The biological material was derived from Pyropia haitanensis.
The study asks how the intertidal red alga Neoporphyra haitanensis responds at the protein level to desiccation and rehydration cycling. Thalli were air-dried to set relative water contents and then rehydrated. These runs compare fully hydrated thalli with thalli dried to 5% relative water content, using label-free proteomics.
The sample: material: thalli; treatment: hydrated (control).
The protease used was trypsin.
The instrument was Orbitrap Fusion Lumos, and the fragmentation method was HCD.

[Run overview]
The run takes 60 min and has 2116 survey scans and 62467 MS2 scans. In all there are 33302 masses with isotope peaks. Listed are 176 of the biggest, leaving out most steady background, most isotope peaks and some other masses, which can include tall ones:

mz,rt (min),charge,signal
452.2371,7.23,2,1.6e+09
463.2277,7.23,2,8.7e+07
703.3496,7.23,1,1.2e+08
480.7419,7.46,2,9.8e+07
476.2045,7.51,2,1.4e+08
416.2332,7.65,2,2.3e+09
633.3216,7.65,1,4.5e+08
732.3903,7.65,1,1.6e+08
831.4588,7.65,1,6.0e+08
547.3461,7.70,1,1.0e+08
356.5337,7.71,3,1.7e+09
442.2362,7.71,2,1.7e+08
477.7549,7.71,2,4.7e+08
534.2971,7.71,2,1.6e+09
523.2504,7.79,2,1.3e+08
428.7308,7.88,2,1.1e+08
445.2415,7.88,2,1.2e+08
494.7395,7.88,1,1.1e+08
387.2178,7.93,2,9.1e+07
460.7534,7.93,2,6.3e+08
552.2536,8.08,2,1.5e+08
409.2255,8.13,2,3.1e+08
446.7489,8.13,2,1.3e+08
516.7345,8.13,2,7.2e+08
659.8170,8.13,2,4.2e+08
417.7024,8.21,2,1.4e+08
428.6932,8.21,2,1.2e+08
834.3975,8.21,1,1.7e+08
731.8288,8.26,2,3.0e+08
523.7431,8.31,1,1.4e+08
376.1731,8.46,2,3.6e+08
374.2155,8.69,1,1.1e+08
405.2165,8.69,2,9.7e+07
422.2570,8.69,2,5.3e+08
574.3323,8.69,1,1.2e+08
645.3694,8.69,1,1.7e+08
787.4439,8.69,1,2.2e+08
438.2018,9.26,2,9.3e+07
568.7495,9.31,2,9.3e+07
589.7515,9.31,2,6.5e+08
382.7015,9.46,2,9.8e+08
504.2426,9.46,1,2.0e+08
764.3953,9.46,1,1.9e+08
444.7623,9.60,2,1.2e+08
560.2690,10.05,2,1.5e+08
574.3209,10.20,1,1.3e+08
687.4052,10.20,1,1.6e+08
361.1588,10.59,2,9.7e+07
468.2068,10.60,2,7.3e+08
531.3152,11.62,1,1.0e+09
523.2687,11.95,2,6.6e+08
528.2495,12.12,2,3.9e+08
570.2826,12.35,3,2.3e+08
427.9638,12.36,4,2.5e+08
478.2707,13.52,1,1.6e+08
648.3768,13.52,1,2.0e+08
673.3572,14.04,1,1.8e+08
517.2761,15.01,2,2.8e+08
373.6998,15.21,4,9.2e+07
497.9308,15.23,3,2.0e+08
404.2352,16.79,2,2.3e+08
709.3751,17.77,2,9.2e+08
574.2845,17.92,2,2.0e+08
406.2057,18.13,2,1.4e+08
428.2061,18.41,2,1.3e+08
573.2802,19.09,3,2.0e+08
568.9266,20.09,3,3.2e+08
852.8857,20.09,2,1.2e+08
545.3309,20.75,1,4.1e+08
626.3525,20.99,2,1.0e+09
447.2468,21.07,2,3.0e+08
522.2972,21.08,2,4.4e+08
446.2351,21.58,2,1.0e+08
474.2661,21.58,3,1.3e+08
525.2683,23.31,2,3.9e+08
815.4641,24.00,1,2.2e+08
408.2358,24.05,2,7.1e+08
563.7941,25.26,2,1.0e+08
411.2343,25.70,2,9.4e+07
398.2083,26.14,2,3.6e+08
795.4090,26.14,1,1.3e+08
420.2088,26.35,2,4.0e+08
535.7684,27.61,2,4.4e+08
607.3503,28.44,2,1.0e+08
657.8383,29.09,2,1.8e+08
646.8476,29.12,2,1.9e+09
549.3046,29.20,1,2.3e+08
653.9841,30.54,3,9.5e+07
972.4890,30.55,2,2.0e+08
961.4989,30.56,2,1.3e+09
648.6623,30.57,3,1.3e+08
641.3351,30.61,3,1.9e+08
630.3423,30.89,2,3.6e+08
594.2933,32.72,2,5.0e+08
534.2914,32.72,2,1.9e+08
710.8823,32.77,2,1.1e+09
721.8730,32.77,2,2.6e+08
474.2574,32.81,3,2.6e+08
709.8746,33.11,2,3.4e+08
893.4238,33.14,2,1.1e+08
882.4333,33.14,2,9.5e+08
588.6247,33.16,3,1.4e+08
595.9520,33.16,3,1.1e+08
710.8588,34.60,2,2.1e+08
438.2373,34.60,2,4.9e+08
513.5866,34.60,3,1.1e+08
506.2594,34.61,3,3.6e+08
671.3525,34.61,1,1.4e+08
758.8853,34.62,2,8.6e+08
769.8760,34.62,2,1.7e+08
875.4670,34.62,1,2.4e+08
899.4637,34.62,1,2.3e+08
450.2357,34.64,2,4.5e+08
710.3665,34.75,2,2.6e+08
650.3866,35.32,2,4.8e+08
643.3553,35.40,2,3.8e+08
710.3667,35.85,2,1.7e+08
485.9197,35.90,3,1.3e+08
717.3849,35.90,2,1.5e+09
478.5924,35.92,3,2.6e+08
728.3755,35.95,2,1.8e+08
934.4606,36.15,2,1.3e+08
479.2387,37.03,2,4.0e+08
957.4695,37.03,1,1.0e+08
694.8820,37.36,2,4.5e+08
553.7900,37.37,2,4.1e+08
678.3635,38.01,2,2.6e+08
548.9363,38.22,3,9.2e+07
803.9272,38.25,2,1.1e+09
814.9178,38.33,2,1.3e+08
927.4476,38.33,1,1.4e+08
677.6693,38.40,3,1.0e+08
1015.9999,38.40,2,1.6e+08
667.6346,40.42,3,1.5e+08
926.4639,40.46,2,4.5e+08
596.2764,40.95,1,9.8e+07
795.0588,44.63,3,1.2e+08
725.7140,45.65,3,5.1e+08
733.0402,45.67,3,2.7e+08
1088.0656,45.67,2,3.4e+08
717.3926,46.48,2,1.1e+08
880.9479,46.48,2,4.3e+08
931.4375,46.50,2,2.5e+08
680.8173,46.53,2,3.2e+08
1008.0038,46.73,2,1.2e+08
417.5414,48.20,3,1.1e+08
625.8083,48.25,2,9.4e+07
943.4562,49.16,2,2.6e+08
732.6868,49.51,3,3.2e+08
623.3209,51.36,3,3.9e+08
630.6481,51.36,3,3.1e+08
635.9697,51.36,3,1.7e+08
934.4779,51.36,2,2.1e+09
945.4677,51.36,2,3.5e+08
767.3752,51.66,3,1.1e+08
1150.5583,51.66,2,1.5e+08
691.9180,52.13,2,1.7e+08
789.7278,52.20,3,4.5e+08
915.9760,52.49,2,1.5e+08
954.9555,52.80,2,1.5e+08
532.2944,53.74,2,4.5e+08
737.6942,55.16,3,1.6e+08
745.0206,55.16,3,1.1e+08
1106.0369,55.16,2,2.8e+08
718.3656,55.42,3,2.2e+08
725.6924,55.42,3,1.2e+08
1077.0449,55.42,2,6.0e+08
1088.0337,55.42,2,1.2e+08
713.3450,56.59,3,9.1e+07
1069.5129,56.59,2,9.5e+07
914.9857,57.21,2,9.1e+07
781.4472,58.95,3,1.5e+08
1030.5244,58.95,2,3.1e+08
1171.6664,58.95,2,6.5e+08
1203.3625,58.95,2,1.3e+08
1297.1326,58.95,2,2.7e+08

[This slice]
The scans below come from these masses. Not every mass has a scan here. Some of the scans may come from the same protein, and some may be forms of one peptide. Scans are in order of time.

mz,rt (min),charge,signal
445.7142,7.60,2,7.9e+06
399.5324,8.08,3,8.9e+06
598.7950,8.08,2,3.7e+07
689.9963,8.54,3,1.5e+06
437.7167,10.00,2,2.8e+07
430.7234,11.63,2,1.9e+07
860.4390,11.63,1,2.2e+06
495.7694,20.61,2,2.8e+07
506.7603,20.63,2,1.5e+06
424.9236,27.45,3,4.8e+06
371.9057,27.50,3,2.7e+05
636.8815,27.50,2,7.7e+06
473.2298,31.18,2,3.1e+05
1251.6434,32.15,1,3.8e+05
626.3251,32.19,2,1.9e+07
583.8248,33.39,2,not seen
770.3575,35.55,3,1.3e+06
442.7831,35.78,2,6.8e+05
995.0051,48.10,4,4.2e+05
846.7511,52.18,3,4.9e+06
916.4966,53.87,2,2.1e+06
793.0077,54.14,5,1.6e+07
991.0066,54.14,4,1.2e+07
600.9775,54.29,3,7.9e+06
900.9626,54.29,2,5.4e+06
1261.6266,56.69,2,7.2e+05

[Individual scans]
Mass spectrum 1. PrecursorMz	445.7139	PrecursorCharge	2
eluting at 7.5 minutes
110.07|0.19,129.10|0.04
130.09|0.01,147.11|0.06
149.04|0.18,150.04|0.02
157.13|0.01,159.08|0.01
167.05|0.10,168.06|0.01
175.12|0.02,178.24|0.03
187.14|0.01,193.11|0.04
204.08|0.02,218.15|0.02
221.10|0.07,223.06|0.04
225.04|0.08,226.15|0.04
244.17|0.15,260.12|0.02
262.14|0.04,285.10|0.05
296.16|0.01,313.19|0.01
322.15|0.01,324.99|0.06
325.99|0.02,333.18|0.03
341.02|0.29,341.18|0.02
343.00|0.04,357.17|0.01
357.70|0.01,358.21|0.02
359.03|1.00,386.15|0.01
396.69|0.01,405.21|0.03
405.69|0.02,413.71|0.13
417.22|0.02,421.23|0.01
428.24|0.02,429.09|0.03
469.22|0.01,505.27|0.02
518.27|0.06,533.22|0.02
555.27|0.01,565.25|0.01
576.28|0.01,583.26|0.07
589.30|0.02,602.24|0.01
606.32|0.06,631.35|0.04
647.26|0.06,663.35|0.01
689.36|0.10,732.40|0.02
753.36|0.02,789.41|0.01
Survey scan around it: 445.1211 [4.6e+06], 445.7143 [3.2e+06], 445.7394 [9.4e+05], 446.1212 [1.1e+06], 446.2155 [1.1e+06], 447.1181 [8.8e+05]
Rank 1: HM[Oxidation]TFNPK (secure)
Source protein: Uncharacterized protein (I4F81_011448, A0ACC3CFC2, Pyropia yezoensis)
Fragment matches:
ion	m/z
y1	147.11
y2	244.17
y3	358.21
y5	606.32
y6	753.36
b2	285.10
b3	386.15
b4	533.22
b5	647.26
y1-18	129.10
y1-17	130.09
y2-18	226.15
y3-17	341.18
y5-17	589.30
y6-64	689.36
b2-64	221.10
b3-64	322.15
b5-64	583.26
p-64^2	413.71
Imm-H	110.07

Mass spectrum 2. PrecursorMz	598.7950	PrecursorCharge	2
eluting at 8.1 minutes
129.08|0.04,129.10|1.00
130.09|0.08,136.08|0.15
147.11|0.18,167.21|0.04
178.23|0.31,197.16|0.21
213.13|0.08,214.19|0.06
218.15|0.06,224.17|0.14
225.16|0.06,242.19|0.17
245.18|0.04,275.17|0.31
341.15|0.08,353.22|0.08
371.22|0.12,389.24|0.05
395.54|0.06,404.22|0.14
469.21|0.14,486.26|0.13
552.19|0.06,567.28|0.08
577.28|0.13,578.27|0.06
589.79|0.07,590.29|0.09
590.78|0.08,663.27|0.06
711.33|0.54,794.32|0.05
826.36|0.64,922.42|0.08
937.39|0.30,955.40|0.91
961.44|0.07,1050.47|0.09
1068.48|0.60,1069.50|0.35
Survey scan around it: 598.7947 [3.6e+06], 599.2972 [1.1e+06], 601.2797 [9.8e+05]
Rank 1: KLEN[Deamidated]GSYEGAK (secure)
Source protein: Uncharacterized protein (I4F81_011448, A0ACC3CFC2, Pyropia yezoensis)
Fragment matches:
ion	m/z
y1	147.11
y2	218.15
y3	275.17
y4	404.22
y5	567.28
y7	711.33
y8	826.36
y9	955.40
y10	1068.48
b2	242.19
b3	371.22
b4	486.26
b8	922.42
b10	1050.47
y1-18	129.10
y1-17	130.09
y9-18	937.39
b2-18	224.17
b2-17	225.16
b3-18	353.22
b9-18	961.44
a2	214.19
p-18^2	589.79
p-17^2	590.29
Imm-Y	136.08

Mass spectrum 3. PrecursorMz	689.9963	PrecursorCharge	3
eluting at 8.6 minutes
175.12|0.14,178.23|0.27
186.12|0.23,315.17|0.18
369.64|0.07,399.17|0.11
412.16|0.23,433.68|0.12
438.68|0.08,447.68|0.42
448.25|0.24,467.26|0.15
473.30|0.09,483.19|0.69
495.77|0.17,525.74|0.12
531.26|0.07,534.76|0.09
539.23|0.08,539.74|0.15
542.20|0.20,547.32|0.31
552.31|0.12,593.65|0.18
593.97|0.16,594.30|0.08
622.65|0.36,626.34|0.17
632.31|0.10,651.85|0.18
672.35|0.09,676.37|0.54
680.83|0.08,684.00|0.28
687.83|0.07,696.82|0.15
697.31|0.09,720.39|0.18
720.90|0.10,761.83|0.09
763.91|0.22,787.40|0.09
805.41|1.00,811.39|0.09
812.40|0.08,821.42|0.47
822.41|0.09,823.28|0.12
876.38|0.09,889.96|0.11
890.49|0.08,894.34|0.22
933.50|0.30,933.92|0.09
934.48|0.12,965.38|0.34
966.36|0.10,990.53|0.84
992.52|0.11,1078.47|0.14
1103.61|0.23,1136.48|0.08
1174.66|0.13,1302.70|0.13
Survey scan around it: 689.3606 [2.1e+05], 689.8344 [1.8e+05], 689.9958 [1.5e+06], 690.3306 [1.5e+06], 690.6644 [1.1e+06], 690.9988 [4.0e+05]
Rank 1: not identified

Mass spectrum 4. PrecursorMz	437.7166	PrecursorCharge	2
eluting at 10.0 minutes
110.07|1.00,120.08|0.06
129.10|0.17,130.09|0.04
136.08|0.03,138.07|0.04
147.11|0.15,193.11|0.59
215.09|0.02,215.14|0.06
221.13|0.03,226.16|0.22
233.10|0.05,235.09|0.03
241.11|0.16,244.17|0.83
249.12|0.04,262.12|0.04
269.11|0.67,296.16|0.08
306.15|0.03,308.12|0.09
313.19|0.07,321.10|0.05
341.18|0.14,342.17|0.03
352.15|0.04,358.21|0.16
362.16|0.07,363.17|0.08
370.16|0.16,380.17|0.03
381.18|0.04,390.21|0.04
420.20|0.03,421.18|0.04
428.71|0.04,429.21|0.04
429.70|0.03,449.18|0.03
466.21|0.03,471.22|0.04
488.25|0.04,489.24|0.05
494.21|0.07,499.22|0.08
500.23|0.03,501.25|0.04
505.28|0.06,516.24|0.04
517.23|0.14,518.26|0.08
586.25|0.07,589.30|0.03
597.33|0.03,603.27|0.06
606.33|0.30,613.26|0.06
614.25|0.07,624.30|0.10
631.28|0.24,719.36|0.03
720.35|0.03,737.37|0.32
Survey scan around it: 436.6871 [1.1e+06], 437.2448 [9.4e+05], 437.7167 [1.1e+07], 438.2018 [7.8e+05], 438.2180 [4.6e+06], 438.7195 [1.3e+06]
Relative to scan 1, the neutral mass is about 15.99 Da lighter. The peaks in common include scan 1's y1, y2, y3 and y5. Moved by the same mass: scan 1's b2 to 269.11, b3 to 370.16, b4 to 517.23, y6 to 737.37.
Rank 1: HMTFNPK (secure)
Source protein: Uncharacterized protein (I4F81_011448, A0ACC3CFC2, Pyropia yezoensis)
Fragment matches:
ion	m/z
y1	147.11
y2	244.17
y3	358.21
y4	505.28
y5	606.33
y6	737.37
b2	269.11
b3	370.16
b4	517.23
y1-18	129.10
y1-17	130.09
y2-18	226.16
y3-17	341.18
y4-17	488.25
y5-17	589.30
y6-18	719.36
y6-17	720.35
b3-18	352.15
b4-18	499.22
b5-18	613.26
a2	241.11
p-18^2	428.71
p-17^2	429.21
MT-18 internal	215.09
TF-28 internal	221.13
MT internal	233.10
TF internal	249.12
FN internal	262.12
TFN internal	363.17
MTFN internal	494.21
Imm-H	110.07
Imm-F	120.08

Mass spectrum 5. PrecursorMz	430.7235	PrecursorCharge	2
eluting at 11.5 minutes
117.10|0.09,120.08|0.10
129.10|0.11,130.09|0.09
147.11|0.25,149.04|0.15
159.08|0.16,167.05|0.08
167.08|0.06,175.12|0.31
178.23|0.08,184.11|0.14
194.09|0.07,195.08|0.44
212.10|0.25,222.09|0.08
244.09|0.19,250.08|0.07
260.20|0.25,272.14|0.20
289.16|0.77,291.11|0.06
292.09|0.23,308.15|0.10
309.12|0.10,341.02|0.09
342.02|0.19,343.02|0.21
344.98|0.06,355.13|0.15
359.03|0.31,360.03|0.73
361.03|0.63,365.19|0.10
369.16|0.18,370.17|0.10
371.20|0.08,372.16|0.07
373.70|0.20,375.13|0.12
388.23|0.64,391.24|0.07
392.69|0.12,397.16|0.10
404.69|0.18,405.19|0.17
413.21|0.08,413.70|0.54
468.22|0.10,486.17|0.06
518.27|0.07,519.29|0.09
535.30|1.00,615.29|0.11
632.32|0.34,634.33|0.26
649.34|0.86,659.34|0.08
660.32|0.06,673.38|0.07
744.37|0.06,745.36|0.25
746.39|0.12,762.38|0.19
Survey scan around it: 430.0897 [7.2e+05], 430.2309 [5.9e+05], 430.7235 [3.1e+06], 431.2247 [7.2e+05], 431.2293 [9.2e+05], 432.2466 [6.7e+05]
Rank 1: NPNFVNR (secure)
Source protein: Uncharacterized protein (I4F81_011448, A0ACC3CFC2, Pyropia yezoensis)
Fragment matches:
ion	m/z
y1	175.12
y2	289.16
y3	388.23
y4	535.30
y5	649.34
y6	746.39
y6^2	373.70
b2	212.10
y2-17	272.14
y3-17	371.20
y4-17	518.27
y5-17	632.32
y6-17^2	365.19
b2-17	195.08
b3-17	309.12
a2	184.11
Imm-F	120.08

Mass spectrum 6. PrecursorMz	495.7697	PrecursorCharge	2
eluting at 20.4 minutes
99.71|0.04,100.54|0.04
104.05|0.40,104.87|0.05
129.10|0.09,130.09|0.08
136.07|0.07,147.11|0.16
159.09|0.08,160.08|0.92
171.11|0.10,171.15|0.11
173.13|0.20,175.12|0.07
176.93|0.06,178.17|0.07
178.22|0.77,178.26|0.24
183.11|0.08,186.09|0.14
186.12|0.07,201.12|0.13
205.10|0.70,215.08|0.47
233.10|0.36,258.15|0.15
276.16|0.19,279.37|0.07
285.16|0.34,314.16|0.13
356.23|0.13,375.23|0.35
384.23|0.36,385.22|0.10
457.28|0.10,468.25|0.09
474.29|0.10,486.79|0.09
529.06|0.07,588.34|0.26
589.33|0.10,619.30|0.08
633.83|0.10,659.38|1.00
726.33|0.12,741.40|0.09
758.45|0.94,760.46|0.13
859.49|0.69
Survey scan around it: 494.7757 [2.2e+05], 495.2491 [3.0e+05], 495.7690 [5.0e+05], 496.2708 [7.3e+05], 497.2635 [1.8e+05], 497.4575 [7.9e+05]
Rank 1: MTVANVVEK (secure)
Source protein: Uncharacterized protein (I4F81_011448, A0ACC3CFC2, Pyropia yezoensis)
Fragment matches:
ion	m/z
y1	147.11
y2	276.16
y3	375.23
y4	474.29
y5	588.34
y6	659.38
y7	758.45
y8	859.49
b2	233.10
y1-17	130.09
y2-18	258.15
b2-18	215.08
b3-18	314.16
a2	205.10
VA internal	171.11
TV-28 internal	173.13
AN internal	186.09
TV internal	201.12
VAN internal	285.16
VANV internal	384.23
Imm-M	104.05

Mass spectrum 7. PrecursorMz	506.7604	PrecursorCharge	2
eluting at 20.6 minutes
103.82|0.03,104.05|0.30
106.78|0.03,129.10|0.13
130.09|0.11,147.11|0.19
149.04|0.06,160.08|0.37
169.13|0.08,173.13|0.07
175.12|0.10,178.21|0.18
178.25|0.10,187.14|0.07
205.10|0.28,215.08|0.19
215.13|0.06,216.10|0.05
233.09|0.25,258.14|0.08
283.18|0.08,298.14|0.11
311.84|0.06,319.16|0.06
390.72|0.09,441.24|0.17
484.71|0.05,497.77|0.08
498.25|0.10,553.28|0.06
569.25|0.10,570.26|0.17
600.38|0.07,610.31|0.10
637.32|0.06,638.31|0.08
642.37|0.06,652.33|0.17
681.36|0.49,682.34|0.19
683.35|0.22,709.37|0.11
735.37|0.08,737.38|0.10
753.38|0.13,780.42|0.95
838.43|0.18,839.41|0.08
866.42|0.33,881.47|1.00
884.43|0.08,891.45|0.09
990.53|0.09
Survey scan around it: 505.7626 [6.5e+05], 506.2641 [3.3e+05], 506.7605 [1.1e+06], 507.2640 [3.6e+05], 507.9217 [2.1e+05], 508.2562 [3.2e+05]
Against scan 6, this peptide measures about 21.98 Da heavier. Recurring here: that scan's b2 and y1. Shifted by that mass: that scan's y2 to 298.14, y5 to 610.31, y6 to 681.36, y7 to 780.42, y8 to 881.47.
Rank 1: MTVANVVEK with a sodium ion in place of a proton (+21.982 Da) (unlocalised) (probable)
Source protein: Uncharacterized protein (I4F81_011448, A0ACC3CFC2, Pyropia yezoensis)
Fragment matches:
ion	m/z
y1	147.11
y2	298.14
y5	610.31
y6	681.36
y7	780.42
y7^2	390.72
y8	881.47
y8^2	441.24
b2	233.09
b8	866.42
y1-18	129.10
y1-17	130.09
b2-18	215.08
a2	205.10
p-17^2	498.25
Imm-M	104.05

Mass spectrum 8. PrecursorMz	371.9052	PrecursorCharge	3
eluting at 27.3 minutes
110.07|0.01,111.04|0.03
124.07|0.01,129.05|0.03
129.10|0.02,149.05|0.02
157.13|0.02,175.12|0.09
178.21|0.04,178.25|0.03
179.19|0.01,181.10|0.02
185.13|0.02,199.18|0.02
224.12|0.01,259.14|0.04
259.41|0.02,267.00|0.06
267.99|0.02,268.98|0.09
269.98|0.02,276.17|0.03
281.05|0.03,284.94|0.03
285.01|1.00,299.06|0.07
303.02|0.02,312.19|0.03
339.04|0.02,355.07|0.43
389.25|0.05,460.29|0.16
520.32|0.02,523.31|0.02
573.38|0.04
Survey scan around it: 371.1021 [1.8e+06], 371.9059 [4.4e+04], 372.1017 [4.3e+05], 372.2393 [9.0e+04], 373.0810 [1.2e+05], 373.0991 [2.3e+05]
Rank 1: KTPTIIALTR (secure)
Source protein: Uncharacterized protein (I4F81_011448, A0ACC3CFC2, Pyropia yezoensis)
Fragment matches:
ion	m/z
y1	175.12
y2	276.17
y3	389.25
y4	460.29
y5	573.38
y2-17	259.14

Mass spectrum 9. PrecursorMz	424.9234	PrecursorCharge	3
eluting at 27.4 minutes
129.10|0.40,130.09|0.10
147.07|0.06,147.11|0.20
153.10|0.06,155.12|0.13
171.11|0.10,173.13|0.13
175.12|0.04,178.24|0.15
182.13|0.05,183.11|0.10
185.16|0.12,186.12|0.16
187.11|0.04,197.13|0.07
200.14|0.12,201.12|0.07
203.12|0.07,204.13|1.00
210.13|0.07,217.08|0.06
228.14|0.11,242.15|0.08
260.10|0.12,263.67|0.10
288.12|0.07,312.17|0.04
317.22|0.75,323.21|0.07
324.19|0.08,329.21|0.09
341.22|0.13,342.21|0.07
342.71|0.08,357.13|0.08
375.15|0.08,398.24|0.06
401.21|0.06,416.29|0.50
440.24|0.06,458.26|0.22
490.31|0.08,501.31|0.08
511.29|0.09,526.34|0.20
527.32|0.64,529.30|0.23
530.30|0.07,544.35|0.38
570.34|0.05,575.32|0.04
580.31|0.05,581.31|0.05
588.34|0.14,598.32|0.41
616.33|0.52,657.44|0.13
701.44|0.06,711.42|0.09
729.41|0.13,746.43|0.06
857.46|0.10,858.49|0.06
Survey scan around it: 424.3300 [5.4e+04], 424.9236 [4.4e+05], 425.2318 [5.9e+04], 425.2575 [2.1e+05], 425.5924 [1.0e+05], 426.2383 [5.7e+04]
Rank 1: KLSEASLQVLGK (secure)
Source protein: Uncharacterized protein (I4F81_011448, A0ACC3CFC2, Pyropia yezoensis)
Fragment matches:
ion	m/z
y1	147.11
y2	204.13
y3	317.22
y4	416.29
y5	544.35
y6	657.44
b4	458.26
b5	529.30
b6	616.33
b7	729.41
y1-18	129.10
y1-17	130.09
y2-18	186.12
y2-17	187.11
y5-17	527.32
b5-18	511.29
b6-18	598.32
b7-18	711.42
a5	501.31
a6	588.34
LG internal	171.11
LS-28 internal	173.13
LS-18 internal	183.11
QV-28 internal	200.14
LS internal	201.12
QV internal	228.14
SEA internal	288.12
LQV internal	341.22
SEAS internal	375.15
QVLG internal	398.24

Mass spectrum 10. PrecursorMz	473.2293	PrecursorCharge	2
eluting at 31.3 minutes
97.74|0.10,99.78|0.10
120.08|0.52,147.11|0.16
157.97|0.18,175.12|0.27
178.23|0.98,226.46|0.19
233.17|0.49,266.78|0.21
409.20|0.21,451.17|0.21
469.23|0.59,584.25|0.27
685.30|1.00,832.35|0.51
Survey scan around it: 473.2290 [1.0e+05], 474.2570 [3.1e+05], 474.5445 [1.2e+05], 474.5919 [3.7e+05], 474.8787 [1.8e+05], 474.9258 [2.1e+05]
Rank 1: IFTDYMR (secure)
Source protein: Uncharacterized protein (I4F81_011448, A0ACC3CFC2, Pyropia yezoensis)
Fragment matches:
ion	m/z
y1	175.12
y3	469.23
y4	584.25
y5	685.30
y6	832.35
a2	233.17
Imm-F	120.08

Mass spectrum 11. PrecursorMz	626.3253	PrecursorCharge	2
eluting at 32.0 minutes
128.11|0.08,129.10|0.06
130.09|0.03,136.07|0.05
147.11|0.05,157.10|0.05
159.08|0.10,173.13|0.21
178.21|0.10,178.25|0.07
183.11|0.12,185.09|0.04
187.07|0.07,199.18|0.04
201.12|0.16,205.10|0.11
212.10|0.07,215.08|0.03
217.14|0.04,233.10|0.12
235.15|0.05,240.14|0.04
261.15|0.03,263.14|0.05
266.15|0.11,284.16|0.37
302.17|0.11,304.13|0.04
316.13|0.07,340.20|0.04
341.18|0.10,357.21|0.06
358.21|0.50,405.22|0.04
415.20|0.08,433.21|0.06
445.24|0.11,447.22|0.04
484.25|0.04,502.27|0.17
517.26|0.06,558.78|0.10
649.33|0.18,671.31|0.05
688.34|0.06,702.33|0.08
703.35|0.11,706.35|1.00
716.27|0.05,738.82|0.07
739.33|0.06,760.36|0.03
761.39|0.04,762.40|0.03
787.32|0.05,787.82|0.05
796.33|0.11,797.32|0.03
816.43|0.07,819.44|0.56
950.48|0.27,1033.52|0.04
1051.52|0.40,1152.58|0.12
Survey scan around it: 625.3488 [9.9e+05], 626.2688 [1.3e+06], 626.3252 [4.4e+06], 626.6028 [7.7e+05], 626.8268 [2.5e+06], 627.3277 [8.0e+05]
Rank 1: VTTMIGFGSPNK (secure)
Source protein: Uncharacterized protein (I4F81_011448, A0ACC3CFC2, Pyropia yezoensis)
Fragment matches:
ion	m/z
y1	147.11
y2	261.15
y3	358.21
y4	445.24
y5	502.27
y6	649.33
y7	706.35
y8	819.44
y9	950.48
y10	1051.52
y11	1152.58
b2	201.12
b3	302.17
b4	433.21
y1-18	129.10
y1-17	130.09
y3-18	340.20
y3-17	341.18
y5-18	484.25
y7-18	688.34
y10-18	1033.52
y10-18^2	517.26
b2-18	183.11
b3-18	284.16
b4-18	415.20
a2	173.13
a4	405.22
SP-28 internal	157.10
SP internal	185.09
TM-28 internal	205.10
PN internal	212.10
TM internal	233.10

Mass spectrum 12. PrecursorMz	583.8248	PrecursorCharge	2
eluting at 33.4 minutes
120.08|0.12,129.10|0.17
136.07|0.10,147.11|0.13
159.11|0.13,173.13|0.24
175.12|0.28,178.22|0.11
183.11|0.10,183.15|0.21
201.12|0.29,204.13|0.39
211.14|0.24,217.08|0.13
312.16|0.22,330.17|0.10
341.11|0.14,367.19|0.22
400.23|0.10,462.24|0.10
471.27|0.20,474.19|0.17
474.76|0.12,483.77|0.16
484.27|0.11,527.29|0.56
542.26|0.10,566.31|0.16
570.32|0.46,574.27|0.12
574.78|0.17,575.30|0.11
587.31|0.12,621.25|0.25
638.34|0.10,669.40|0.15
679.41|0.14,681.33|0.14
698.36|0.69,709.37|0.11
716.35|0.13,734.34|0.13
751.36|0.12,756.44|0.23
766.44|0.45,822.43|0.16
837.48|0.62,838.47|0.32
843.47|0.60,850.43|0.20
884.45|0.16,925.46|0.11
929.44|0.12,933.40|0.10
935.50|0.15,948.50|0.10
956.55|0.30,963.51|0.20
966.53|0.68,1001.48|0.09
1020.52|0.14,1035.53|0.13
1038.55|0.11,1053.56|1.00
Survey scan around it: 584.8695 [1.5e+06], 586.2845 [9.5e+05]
Rank 1: unknown

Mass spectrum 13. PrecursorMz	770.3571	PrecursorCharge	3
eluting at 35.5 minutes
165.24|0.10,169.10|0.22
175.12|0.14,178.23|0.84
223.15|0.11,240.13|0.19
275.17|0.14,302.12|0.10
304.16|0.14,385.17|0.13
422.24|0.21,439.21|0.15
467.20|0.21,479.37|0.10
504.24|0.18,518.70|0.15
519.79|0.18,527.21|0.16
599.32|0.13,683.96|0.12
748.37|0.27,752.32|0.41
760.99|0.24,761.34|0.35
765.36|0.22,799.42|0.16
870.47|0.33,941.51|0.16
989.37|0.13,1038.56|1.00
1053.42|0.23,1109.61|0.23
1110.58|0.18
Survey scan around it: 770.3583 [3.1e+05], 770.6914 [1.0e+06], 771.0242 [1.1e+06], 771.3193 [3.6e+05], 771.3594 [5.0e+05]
Rank 1: ANSGHPGMPM[Oxidation]GM[Oxidation]APAAYTLFQK (probable)
Source protein: Uncharacterized protein (I4F81_011448, A0ACC3CFC2, Pyropia yezoensis)
Fragment matches:
ion	m/z
y2	275.17
y3	422.24
y6	799.42
y7	870.47
y8	941.51
y9	1038.56
y9^2	519.79
y10	1109.61
b5	467.20
b8	752.32
b11	1053.42
b11^2	527.21
b11-17^2	518.70
AP internal	169.10
APA internal	240.13
PM[Oxidation]G internal	302.12

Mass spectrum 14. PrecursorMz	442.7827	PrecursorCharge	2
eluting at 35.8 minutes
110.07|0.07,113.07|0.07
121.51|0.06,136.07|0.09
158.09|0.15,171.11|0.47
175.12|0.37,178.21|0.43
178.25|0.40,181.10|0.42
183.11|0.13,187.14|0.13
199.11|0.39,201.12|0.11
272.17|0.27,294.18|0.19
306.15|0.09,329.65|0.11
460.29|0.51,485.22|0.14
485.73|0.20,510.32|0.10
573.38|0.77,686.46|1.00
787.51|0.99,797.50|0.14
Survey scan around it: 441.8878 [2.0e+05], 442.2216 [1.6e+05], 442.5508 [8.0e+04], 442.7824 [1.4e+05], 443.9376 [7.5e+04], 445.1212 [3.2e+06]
Against scan 8, this peptide measures about 229.14 Da lighter. The peaks in common include that scan's y1, y4 and y5.
Rank 1: PTIIALTR (secure)
Source protein: Uncharacterized protein (I4F81_011448, A0ACC3CFC2, Pyropia yezoensis)
Fragment matches:
ion	m/z
y1	175.12
y4	460.29
y5	573.38
y6	686.46
y7	787.51
b2	199.11
y1-17	158.09
b2-18	181.10
b3-18	294.18
a2	171.11

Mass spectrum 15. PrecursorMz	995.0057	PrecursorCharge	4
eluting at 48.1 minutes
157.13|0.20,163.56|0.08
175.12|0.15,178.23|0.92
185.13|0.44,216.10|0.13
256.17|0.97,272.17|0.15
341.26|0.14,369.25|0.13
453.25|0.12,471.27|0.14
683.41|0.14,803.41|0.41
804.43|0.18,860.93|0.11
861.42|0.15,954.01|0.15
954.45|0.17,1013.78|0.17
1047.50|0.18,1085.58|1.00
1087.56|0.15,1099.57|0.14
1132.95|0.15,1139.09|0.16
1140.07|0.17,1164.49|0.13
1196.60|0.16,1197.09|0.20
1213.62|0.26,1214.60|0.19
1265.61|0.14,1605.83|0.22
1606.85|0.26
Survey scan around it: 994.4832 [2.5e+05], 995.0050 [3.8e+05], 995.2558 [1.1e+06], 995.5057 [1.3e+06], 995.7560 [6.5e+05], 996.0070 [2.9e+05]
Rank 1: LAALSQVGVVYVM[Oxidation]THDSVALGEDGPTHQPIEHLASYR (probable)
Source protein: Uncharacterized protein (I4F81_011448, A0ACC3CFC2, Pyropia yezoensis)
Fragment matches:
ion	m/z
y1	175.12
y9	1085.58
y10	1213.62
y14	1605.83
y14^2	803.41
y15^2	860.93
y21^2	1139.09
y22^2	1196.60
b2	185.13
b3	256.17
b4	369.25
b7	683.41
a2	157.13
a4	341.26

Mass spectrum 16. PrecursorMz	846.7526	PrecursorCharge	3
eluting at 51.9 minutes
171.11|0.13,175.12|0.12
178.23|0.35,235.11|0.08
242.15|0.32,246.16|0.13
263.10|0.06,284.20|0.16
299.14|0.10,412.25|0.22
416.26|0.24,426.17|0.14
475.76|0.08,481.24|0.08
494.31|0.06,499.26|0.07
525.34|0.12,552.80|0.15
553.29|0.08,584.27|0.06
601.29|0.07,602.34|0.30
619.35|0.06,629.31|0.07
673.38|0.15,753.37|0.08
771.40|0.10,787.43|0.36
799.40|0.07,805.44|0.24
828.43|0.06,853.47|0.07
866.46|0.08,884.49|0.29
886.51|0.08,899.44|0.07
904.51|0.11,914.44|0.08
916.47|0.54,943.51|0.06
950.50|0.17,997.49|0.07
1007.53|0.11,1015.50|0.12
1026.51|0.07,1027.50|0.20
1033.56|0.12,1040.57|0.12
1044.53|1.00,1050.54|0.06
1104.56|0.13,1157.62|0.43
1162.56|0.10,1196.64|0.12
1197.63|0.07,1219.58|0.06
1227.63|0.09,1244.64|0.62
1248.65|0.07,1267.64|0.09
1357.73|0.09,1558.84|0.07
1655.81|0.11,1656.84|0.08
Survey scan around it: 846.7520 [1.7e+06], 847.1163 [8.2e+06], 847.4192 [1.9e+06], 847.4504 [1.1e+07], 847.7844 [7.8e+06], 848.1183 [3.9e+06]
Rank 1: not identified

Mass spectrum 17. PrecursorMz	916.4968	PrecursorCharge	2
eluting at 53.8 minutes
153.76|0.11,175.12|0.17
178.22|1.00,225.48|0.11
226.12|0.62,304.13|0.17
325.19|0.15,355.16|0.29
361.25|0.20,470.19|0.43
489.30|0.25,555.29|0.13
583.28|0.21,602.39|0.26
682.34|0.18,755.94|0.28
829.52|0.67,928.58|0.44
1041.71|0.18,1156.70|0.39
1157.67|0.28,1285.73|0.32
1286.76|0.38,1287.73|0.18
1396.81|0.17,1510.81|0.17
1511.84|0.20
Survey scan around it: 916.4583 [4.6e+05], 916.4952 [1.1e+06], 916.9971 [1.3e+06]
Rank 1: SSFPQEDLVLNLQTIK (secure)
Source protein: Large ribosomal subunit protein uL1c (rpl1, M9PRT8, Pyropia haitanensis)
Fragment matches:
ion	m/z
y3	361.25
y4	489.30
y5	602.39
y7	829.52
y8	928.58
y10	1156.70
y11	1285.73
y13^2	755.94
b3-18	304.13
PQE internal	355.16
PQEDL internal	583.28
PQEDLV internal	682.34

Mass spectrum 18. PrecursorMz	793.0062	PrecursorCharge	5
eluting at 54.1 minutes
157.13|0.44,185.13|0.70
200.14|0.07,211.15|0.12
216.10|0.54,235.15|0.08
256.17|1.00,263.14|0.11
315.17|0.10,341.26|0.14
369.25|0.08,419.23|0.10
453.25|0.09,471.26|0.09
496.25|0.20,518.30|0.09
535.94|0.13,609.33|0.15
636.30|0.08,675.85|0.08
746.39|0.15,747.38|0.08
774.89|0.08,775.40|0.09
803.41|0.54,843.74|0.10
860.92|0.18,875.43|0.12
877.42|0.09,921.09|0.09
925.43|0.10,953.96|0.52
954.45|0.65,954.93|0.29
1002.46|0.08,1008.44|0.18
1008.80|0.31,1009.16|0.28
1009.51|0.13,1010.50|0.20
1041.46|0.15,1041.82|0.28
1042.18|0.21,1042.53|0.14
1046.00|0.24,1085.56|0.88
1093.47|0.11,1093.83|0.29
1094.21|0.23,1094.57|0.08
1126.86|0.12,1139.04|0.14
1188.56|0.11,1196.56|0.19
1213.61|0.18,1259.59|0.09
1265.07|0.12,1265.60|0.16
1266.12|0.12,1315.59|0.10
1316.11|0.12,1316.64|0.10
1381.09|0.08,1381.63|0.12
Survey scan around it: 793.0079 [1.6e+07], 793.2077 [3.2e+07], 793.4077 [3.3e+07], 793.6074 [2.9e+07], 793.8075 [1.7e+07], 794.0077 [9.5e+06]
Relative to scan 15, the neutral mass is about 16.00 Da lighter. The peaks in common include that scan's b2, b3, b4, y9, y10, y14^2 and y15^2.
Rank 1: LAALSQVGVVYVMTHDSVALGEDGPTHQPIEHLASYR (secure)
Source protein: Uncharacterized protein (I4F81_011448, A0ACC3CFC2, Pyropia yezoensis)
Fragment matches:
ion	m/z
y4	496.25
y5	609.33
y6	746.39
y7	875.43
y9	1085.56
y10	1213.61
y11^2	675.85
y13^2	774.89
y14^2	803.41
y14^3	535.94
y15^2	860.92
y16^2	925.43
y17^2	953.96
y17^3	636.30
y18^2	1010.50
y19^2	1046.00
y21^2	1139.04
y22^2	1196.56
y23^3	843.74
y24^3	877.42
y25^3	921.09
b2	185.13
b3	256.17
b4	369.25
a2	157.13
SQ internal	216.10
GVVY internal	419.23
y13^2 isotope	775.40

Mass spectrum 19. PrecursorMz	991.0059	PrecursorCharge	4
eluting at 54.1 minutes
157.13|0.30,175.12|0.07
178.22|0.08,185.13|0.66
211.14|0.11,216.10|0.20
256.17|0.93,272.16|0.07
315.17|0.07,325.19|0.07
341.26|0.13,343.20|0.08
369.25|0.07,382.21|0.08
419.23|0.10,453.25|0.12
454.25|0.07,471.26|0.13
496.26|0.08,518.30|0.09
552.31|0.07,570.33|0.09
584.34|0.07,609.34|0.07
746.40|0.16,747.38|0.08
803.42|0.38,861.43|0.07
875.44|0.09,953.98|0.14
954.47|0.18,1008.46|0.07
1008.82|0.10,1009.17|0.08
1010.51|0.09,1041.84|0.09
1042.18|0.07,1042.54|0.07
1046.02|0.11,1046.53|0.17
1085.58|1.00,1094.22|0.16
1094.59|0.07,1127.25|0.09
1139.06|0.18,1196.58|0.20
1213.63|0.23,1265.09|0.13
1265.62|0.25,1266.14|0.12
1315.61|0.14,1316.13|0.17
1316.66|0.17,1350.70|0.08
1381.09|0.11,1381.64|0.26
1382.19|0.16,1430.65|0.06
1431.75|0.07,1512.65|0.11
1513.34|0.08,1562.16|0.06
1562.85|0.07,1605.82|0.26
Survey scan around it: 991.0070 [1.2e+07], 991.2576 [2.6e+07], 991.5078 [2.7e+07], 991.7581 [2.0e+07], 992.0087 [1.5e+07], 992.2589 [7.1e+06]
The same neutral mass as scan 18, at another charge and at about the same time. Shared peaks include that scan's y7, y9, y10, y14^2, y18^2, y19^2, y21^2 and y22^2.
Rank 1: LAALSQVGVVYVMTHDSVALGEDGPTHQPIEHLASYR (secure)
Source protein: Uncharacterized protein (I4F81_011448, A0ACC3CFC2, Pyropia yezoensis)
Fragment matches:
ion	m/z
y1	175.12
y4	496.26
y5	609.34
y6	746.40
y7	875.44
y9	1085.58
y10	1213.63
y11	1350.70
y14	1605.82
y14^2	803.42
y18^2	1010.51
y19^2	1046.02
y21^2	1139.06
y22^2	1196.58
b2	185.13
b3	256.17
b4	369.25
b6	584.34
a2	157.13
a4	341.26
PI internal	211.14
SQ internal	216.10
ALS internal	272.16
SQV internal	315.17
AALS internal	343.20
GVVY internal	419.23
y19^2 isotope	1046.53

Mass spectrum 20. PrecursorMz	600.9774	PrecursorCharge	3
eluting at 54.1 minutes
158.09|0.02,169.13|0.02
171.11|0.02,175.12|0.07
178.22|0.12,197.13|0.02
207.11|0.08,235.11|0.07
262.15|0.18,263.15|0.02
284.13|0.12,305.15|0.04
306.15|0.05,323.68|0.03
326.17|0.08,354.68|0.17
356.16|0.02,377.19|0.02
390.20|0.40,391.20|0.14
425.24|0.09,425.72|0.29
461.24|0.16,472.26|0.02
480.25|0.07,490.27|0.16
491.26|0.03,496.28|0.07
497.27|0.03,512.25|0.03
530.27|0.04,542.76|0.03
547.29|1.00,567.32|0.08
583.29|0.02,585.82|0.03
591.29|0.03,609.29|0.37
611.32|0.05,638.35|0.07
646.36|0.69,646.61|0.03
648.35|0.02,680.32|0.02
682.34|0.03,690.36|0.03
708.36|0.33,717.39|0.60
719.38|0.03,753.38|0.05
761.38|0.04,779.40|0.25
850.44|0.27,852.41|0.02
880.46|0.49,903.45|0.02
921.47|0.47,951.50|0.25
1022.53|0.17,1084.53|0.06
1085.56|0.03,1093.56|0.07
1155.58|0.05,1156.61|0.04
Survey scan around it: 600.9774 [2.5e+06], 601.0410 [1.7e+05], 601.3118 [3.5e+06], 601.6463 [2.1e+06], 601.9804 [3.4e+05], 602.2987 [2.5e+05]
Rank 1: PADPVEVAAAYAVGVESR (secure)
Source protein: Uncharacterized protein (I4F81_011448, A0ACC3CFC2, Pyropia yezoensis)
Fragment matches:
ion	m/z
y1	175.12
y2	262.15
y3	391.20
y4	490.27
y5	547.29
y6	646.36
y6^2	323.68
y7	717.39
y8	880.46
y9	951.50
y10	1022.53
y11	1093.56
b3	284.13
b5	480.25
b6	609.29
b7	708.36
b8	779.40
b9	850.44
b10	921.47
b11	1084.53
b12	1155.58
y1-17	158.09
y4-18	472.26
b8-18	761.38
VA internal	171.11
AY-28 internal	207.11
AY internal	235.11
AAY internal	306.15
PVE internal	326.17
PVEV internal	425.24
PVEVA internal	496.28
PVEVAA internal	567.32

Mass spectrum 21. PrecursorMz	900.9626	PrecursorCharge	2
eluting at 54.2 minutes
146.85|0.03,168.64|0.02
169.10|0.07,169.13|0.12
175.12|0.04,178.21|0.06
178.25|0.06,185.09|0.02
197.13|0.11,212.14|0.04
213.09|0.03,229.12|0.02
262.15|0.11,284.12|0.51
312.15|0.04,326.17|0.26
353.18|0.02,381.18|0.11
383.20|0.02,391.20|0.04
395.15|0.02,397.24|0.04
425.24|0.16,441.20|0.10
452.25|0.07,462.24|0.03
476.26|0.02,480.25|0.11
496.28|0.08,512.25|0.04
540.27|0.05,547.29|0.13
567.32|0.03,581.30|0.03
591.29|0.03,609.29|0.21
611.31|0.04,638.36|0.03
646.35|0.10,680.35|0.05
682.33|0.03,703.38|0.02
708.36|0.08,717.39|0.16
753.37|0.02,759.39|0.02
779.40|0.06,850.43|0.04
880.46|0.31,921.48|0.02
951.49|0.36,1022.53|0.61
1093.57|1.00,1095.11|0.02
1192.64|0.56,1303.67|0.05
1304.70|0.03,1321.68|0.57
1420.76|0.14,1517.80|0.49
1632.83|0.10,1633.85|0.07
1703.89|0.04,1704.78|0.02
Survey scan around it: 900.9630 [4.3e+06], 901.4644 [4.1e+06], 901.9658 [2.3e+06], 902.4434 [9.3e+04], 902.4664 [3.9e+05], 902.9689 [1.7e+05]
Same neutral mass as scan 20, in a different charge state and at about the same time. Recurring here: that scan's y3, y5, y6, y7, y8, y9, y10 and y11.
Rank 1: PADPVEVAAAYAVGVESR (secure)
Source protein: Uncharacterized protein (I4F81_011448, A0ACC3CFC2, Pyropia yezoensis)
Fragment matches:
ion	m/z
y1	175.12
y2	262.15
y3	391.20
y5	547.29
y6	646.35
y7	717.39
y8	880.46
y9	951.49
y9^2	476.26
y10	1022.53
y11	1093.57
y12	1192.64
y13	1321.68
y14	1420.76
y15	1517.80
y16	1632.83
b2	169.10
b3	284.12
b4	381.18
b5	480.25
b6	609.29
b7	708.36
b8	779.40
b9	850.43
b10	921.48
y13-18	1303.67
b5-18	462.24
b6-18	591.29
a4	353.18
a5	452.25
DP-28 internal	185.09
PV internal	197.13
DP internal	213.09
VE internal	229.12
DPV internal	312.15
PVE internal	326.17
PVEV internal	425.24
DPVE internal	441.20
PVEVA internal	496.28

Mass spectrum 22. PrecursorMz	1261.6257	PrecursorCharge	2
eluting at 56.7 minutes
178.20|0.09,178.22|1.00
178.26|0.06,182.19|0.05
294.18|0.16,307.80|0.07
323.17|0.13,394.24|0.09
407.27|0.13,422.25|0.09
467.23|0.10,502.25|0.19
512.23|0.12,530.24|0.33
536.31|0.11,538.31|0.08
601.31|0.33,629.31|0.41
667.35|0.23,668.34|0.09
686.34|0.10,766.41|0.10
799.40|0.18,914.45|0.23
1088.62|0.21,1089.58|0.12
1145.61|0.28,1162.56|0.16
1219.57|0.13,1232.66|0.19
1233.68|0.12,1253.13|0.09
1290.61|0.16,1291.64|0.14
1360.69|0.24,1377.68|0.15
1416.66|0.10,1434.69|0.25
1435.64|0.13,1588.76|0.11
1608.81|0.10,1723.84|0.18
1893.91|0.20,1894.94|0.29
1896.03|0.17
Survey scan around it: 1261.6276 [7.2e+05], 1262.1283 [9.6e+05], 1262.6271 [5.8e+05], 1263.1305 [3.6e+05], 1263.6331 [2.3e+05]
Rank 1: none found

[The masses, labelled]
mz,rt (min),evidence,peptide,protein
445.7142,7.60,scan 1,HM[Oxidation]TFNPK,Uncharacterized protein (A0ACC3CFC2)
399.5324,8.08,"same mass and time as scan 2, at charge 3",KLEN[Deamidated]GSYEGAK,Uncharacterized protein (A0ACC3CFC2)
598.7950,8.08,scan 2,KLEN[Deamidated]GSYEGAK,Uncharacterized protein (A0ACC3CFC2)
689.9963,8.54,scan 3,unknown,-
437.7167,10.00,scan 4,HMTFNPK,Uncharacterized protein (A0ACC3CFC2)
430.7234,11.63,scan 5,NPNFVNR,Uncharacterized protein (A0ACC3CFC2)
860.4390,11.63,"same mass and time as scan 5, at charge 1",NPNFVNR,Uncharacterized protein (A0ACC3CFC2)
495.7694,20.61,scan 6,MTVANVVEK,Uncharacterized protein (A0ACC3CFC2)
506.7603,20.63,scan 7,"MTVANVVEK, carrying a sodium ion in place of a proton (+21.982 Da) at an undetermined site",Uncharacterized protein (A0ACC3CFC2)
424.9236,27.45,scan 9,KLSEASLQVLGK,Uncharacterized protein (A0ACC3CFC2)
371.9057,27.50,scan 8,KTPTIIALTR,Uncharacterized protein (A0ACC3CFC2)
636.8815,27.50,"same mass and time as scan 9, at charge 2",KLSEASLQVLGK,Uncharacterized protein (A0ACC3CFC2)
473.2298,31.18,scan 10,IFTDYMR,Uncharacterized protein (A0ACC3CFC2)
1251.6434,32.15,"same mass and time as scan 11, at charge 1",VTTMIGFGSPNK,Uncharacterized protein (A0ACC3CFC2)
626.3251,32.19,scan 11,VTTMIGFGSPNK,Uncharacterized protein (A0ACC3CFC2)
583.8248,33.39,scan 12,unknown,-
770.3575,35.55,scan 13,ANSGHPGMPM[Oxidation]GM[Oxidation]APAAYTLFQK,Uncharacterized protein (A0ACC3CFC2)
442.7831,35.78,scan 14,PTIIALTR,Uncharacterized protein (A0ACC3CFC2)
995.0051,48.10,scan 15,LAALSQVGVVYVM[Oxidation]THDSVALGEDGPTHQPIEHLASYR,Uncharacterized protein (A0ACC3CFC2)
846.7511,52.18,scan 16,unknown,-
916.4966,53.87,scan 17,SSFPQEDLVLNLQTIK,rpl1
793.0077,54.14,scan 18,LAALSQVGVVYVMTHDSVALGEDGPTHQPIEHLASYR,Uncharacterized protein (A0ACC3CFC2)
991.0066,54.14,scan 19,LAALSQVGVVYVMTHDSVALGEDGPTHQPIEHLASYR,Uncharacterized protein (A0ACC3CFC2)
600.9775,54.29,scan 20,PADPVEVAAAYAVGVESR,Uncharacterized protein (A0ACC3CFC2)
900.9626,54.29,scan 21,PADPVEVAAAYAVGVESR,Uncharacterized protein (A0ACC3CFC2)
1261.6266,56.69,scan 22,unknown,-

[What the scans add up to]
- Scans 1, 2, 4, 5, 6, 7, 8, 9, 10, 11, 13, 14, 15, 18, 19, 20 and 21: 12 peptides of Uncharacterized protein (I4F81_011448, A0ACC3CFC2, Pyropia yezoensis). These scans cover residues 92-127, 315-326, 429-440, 508-514, 519-555, 565-592, 597-607 and 721-729 of its 733 residues.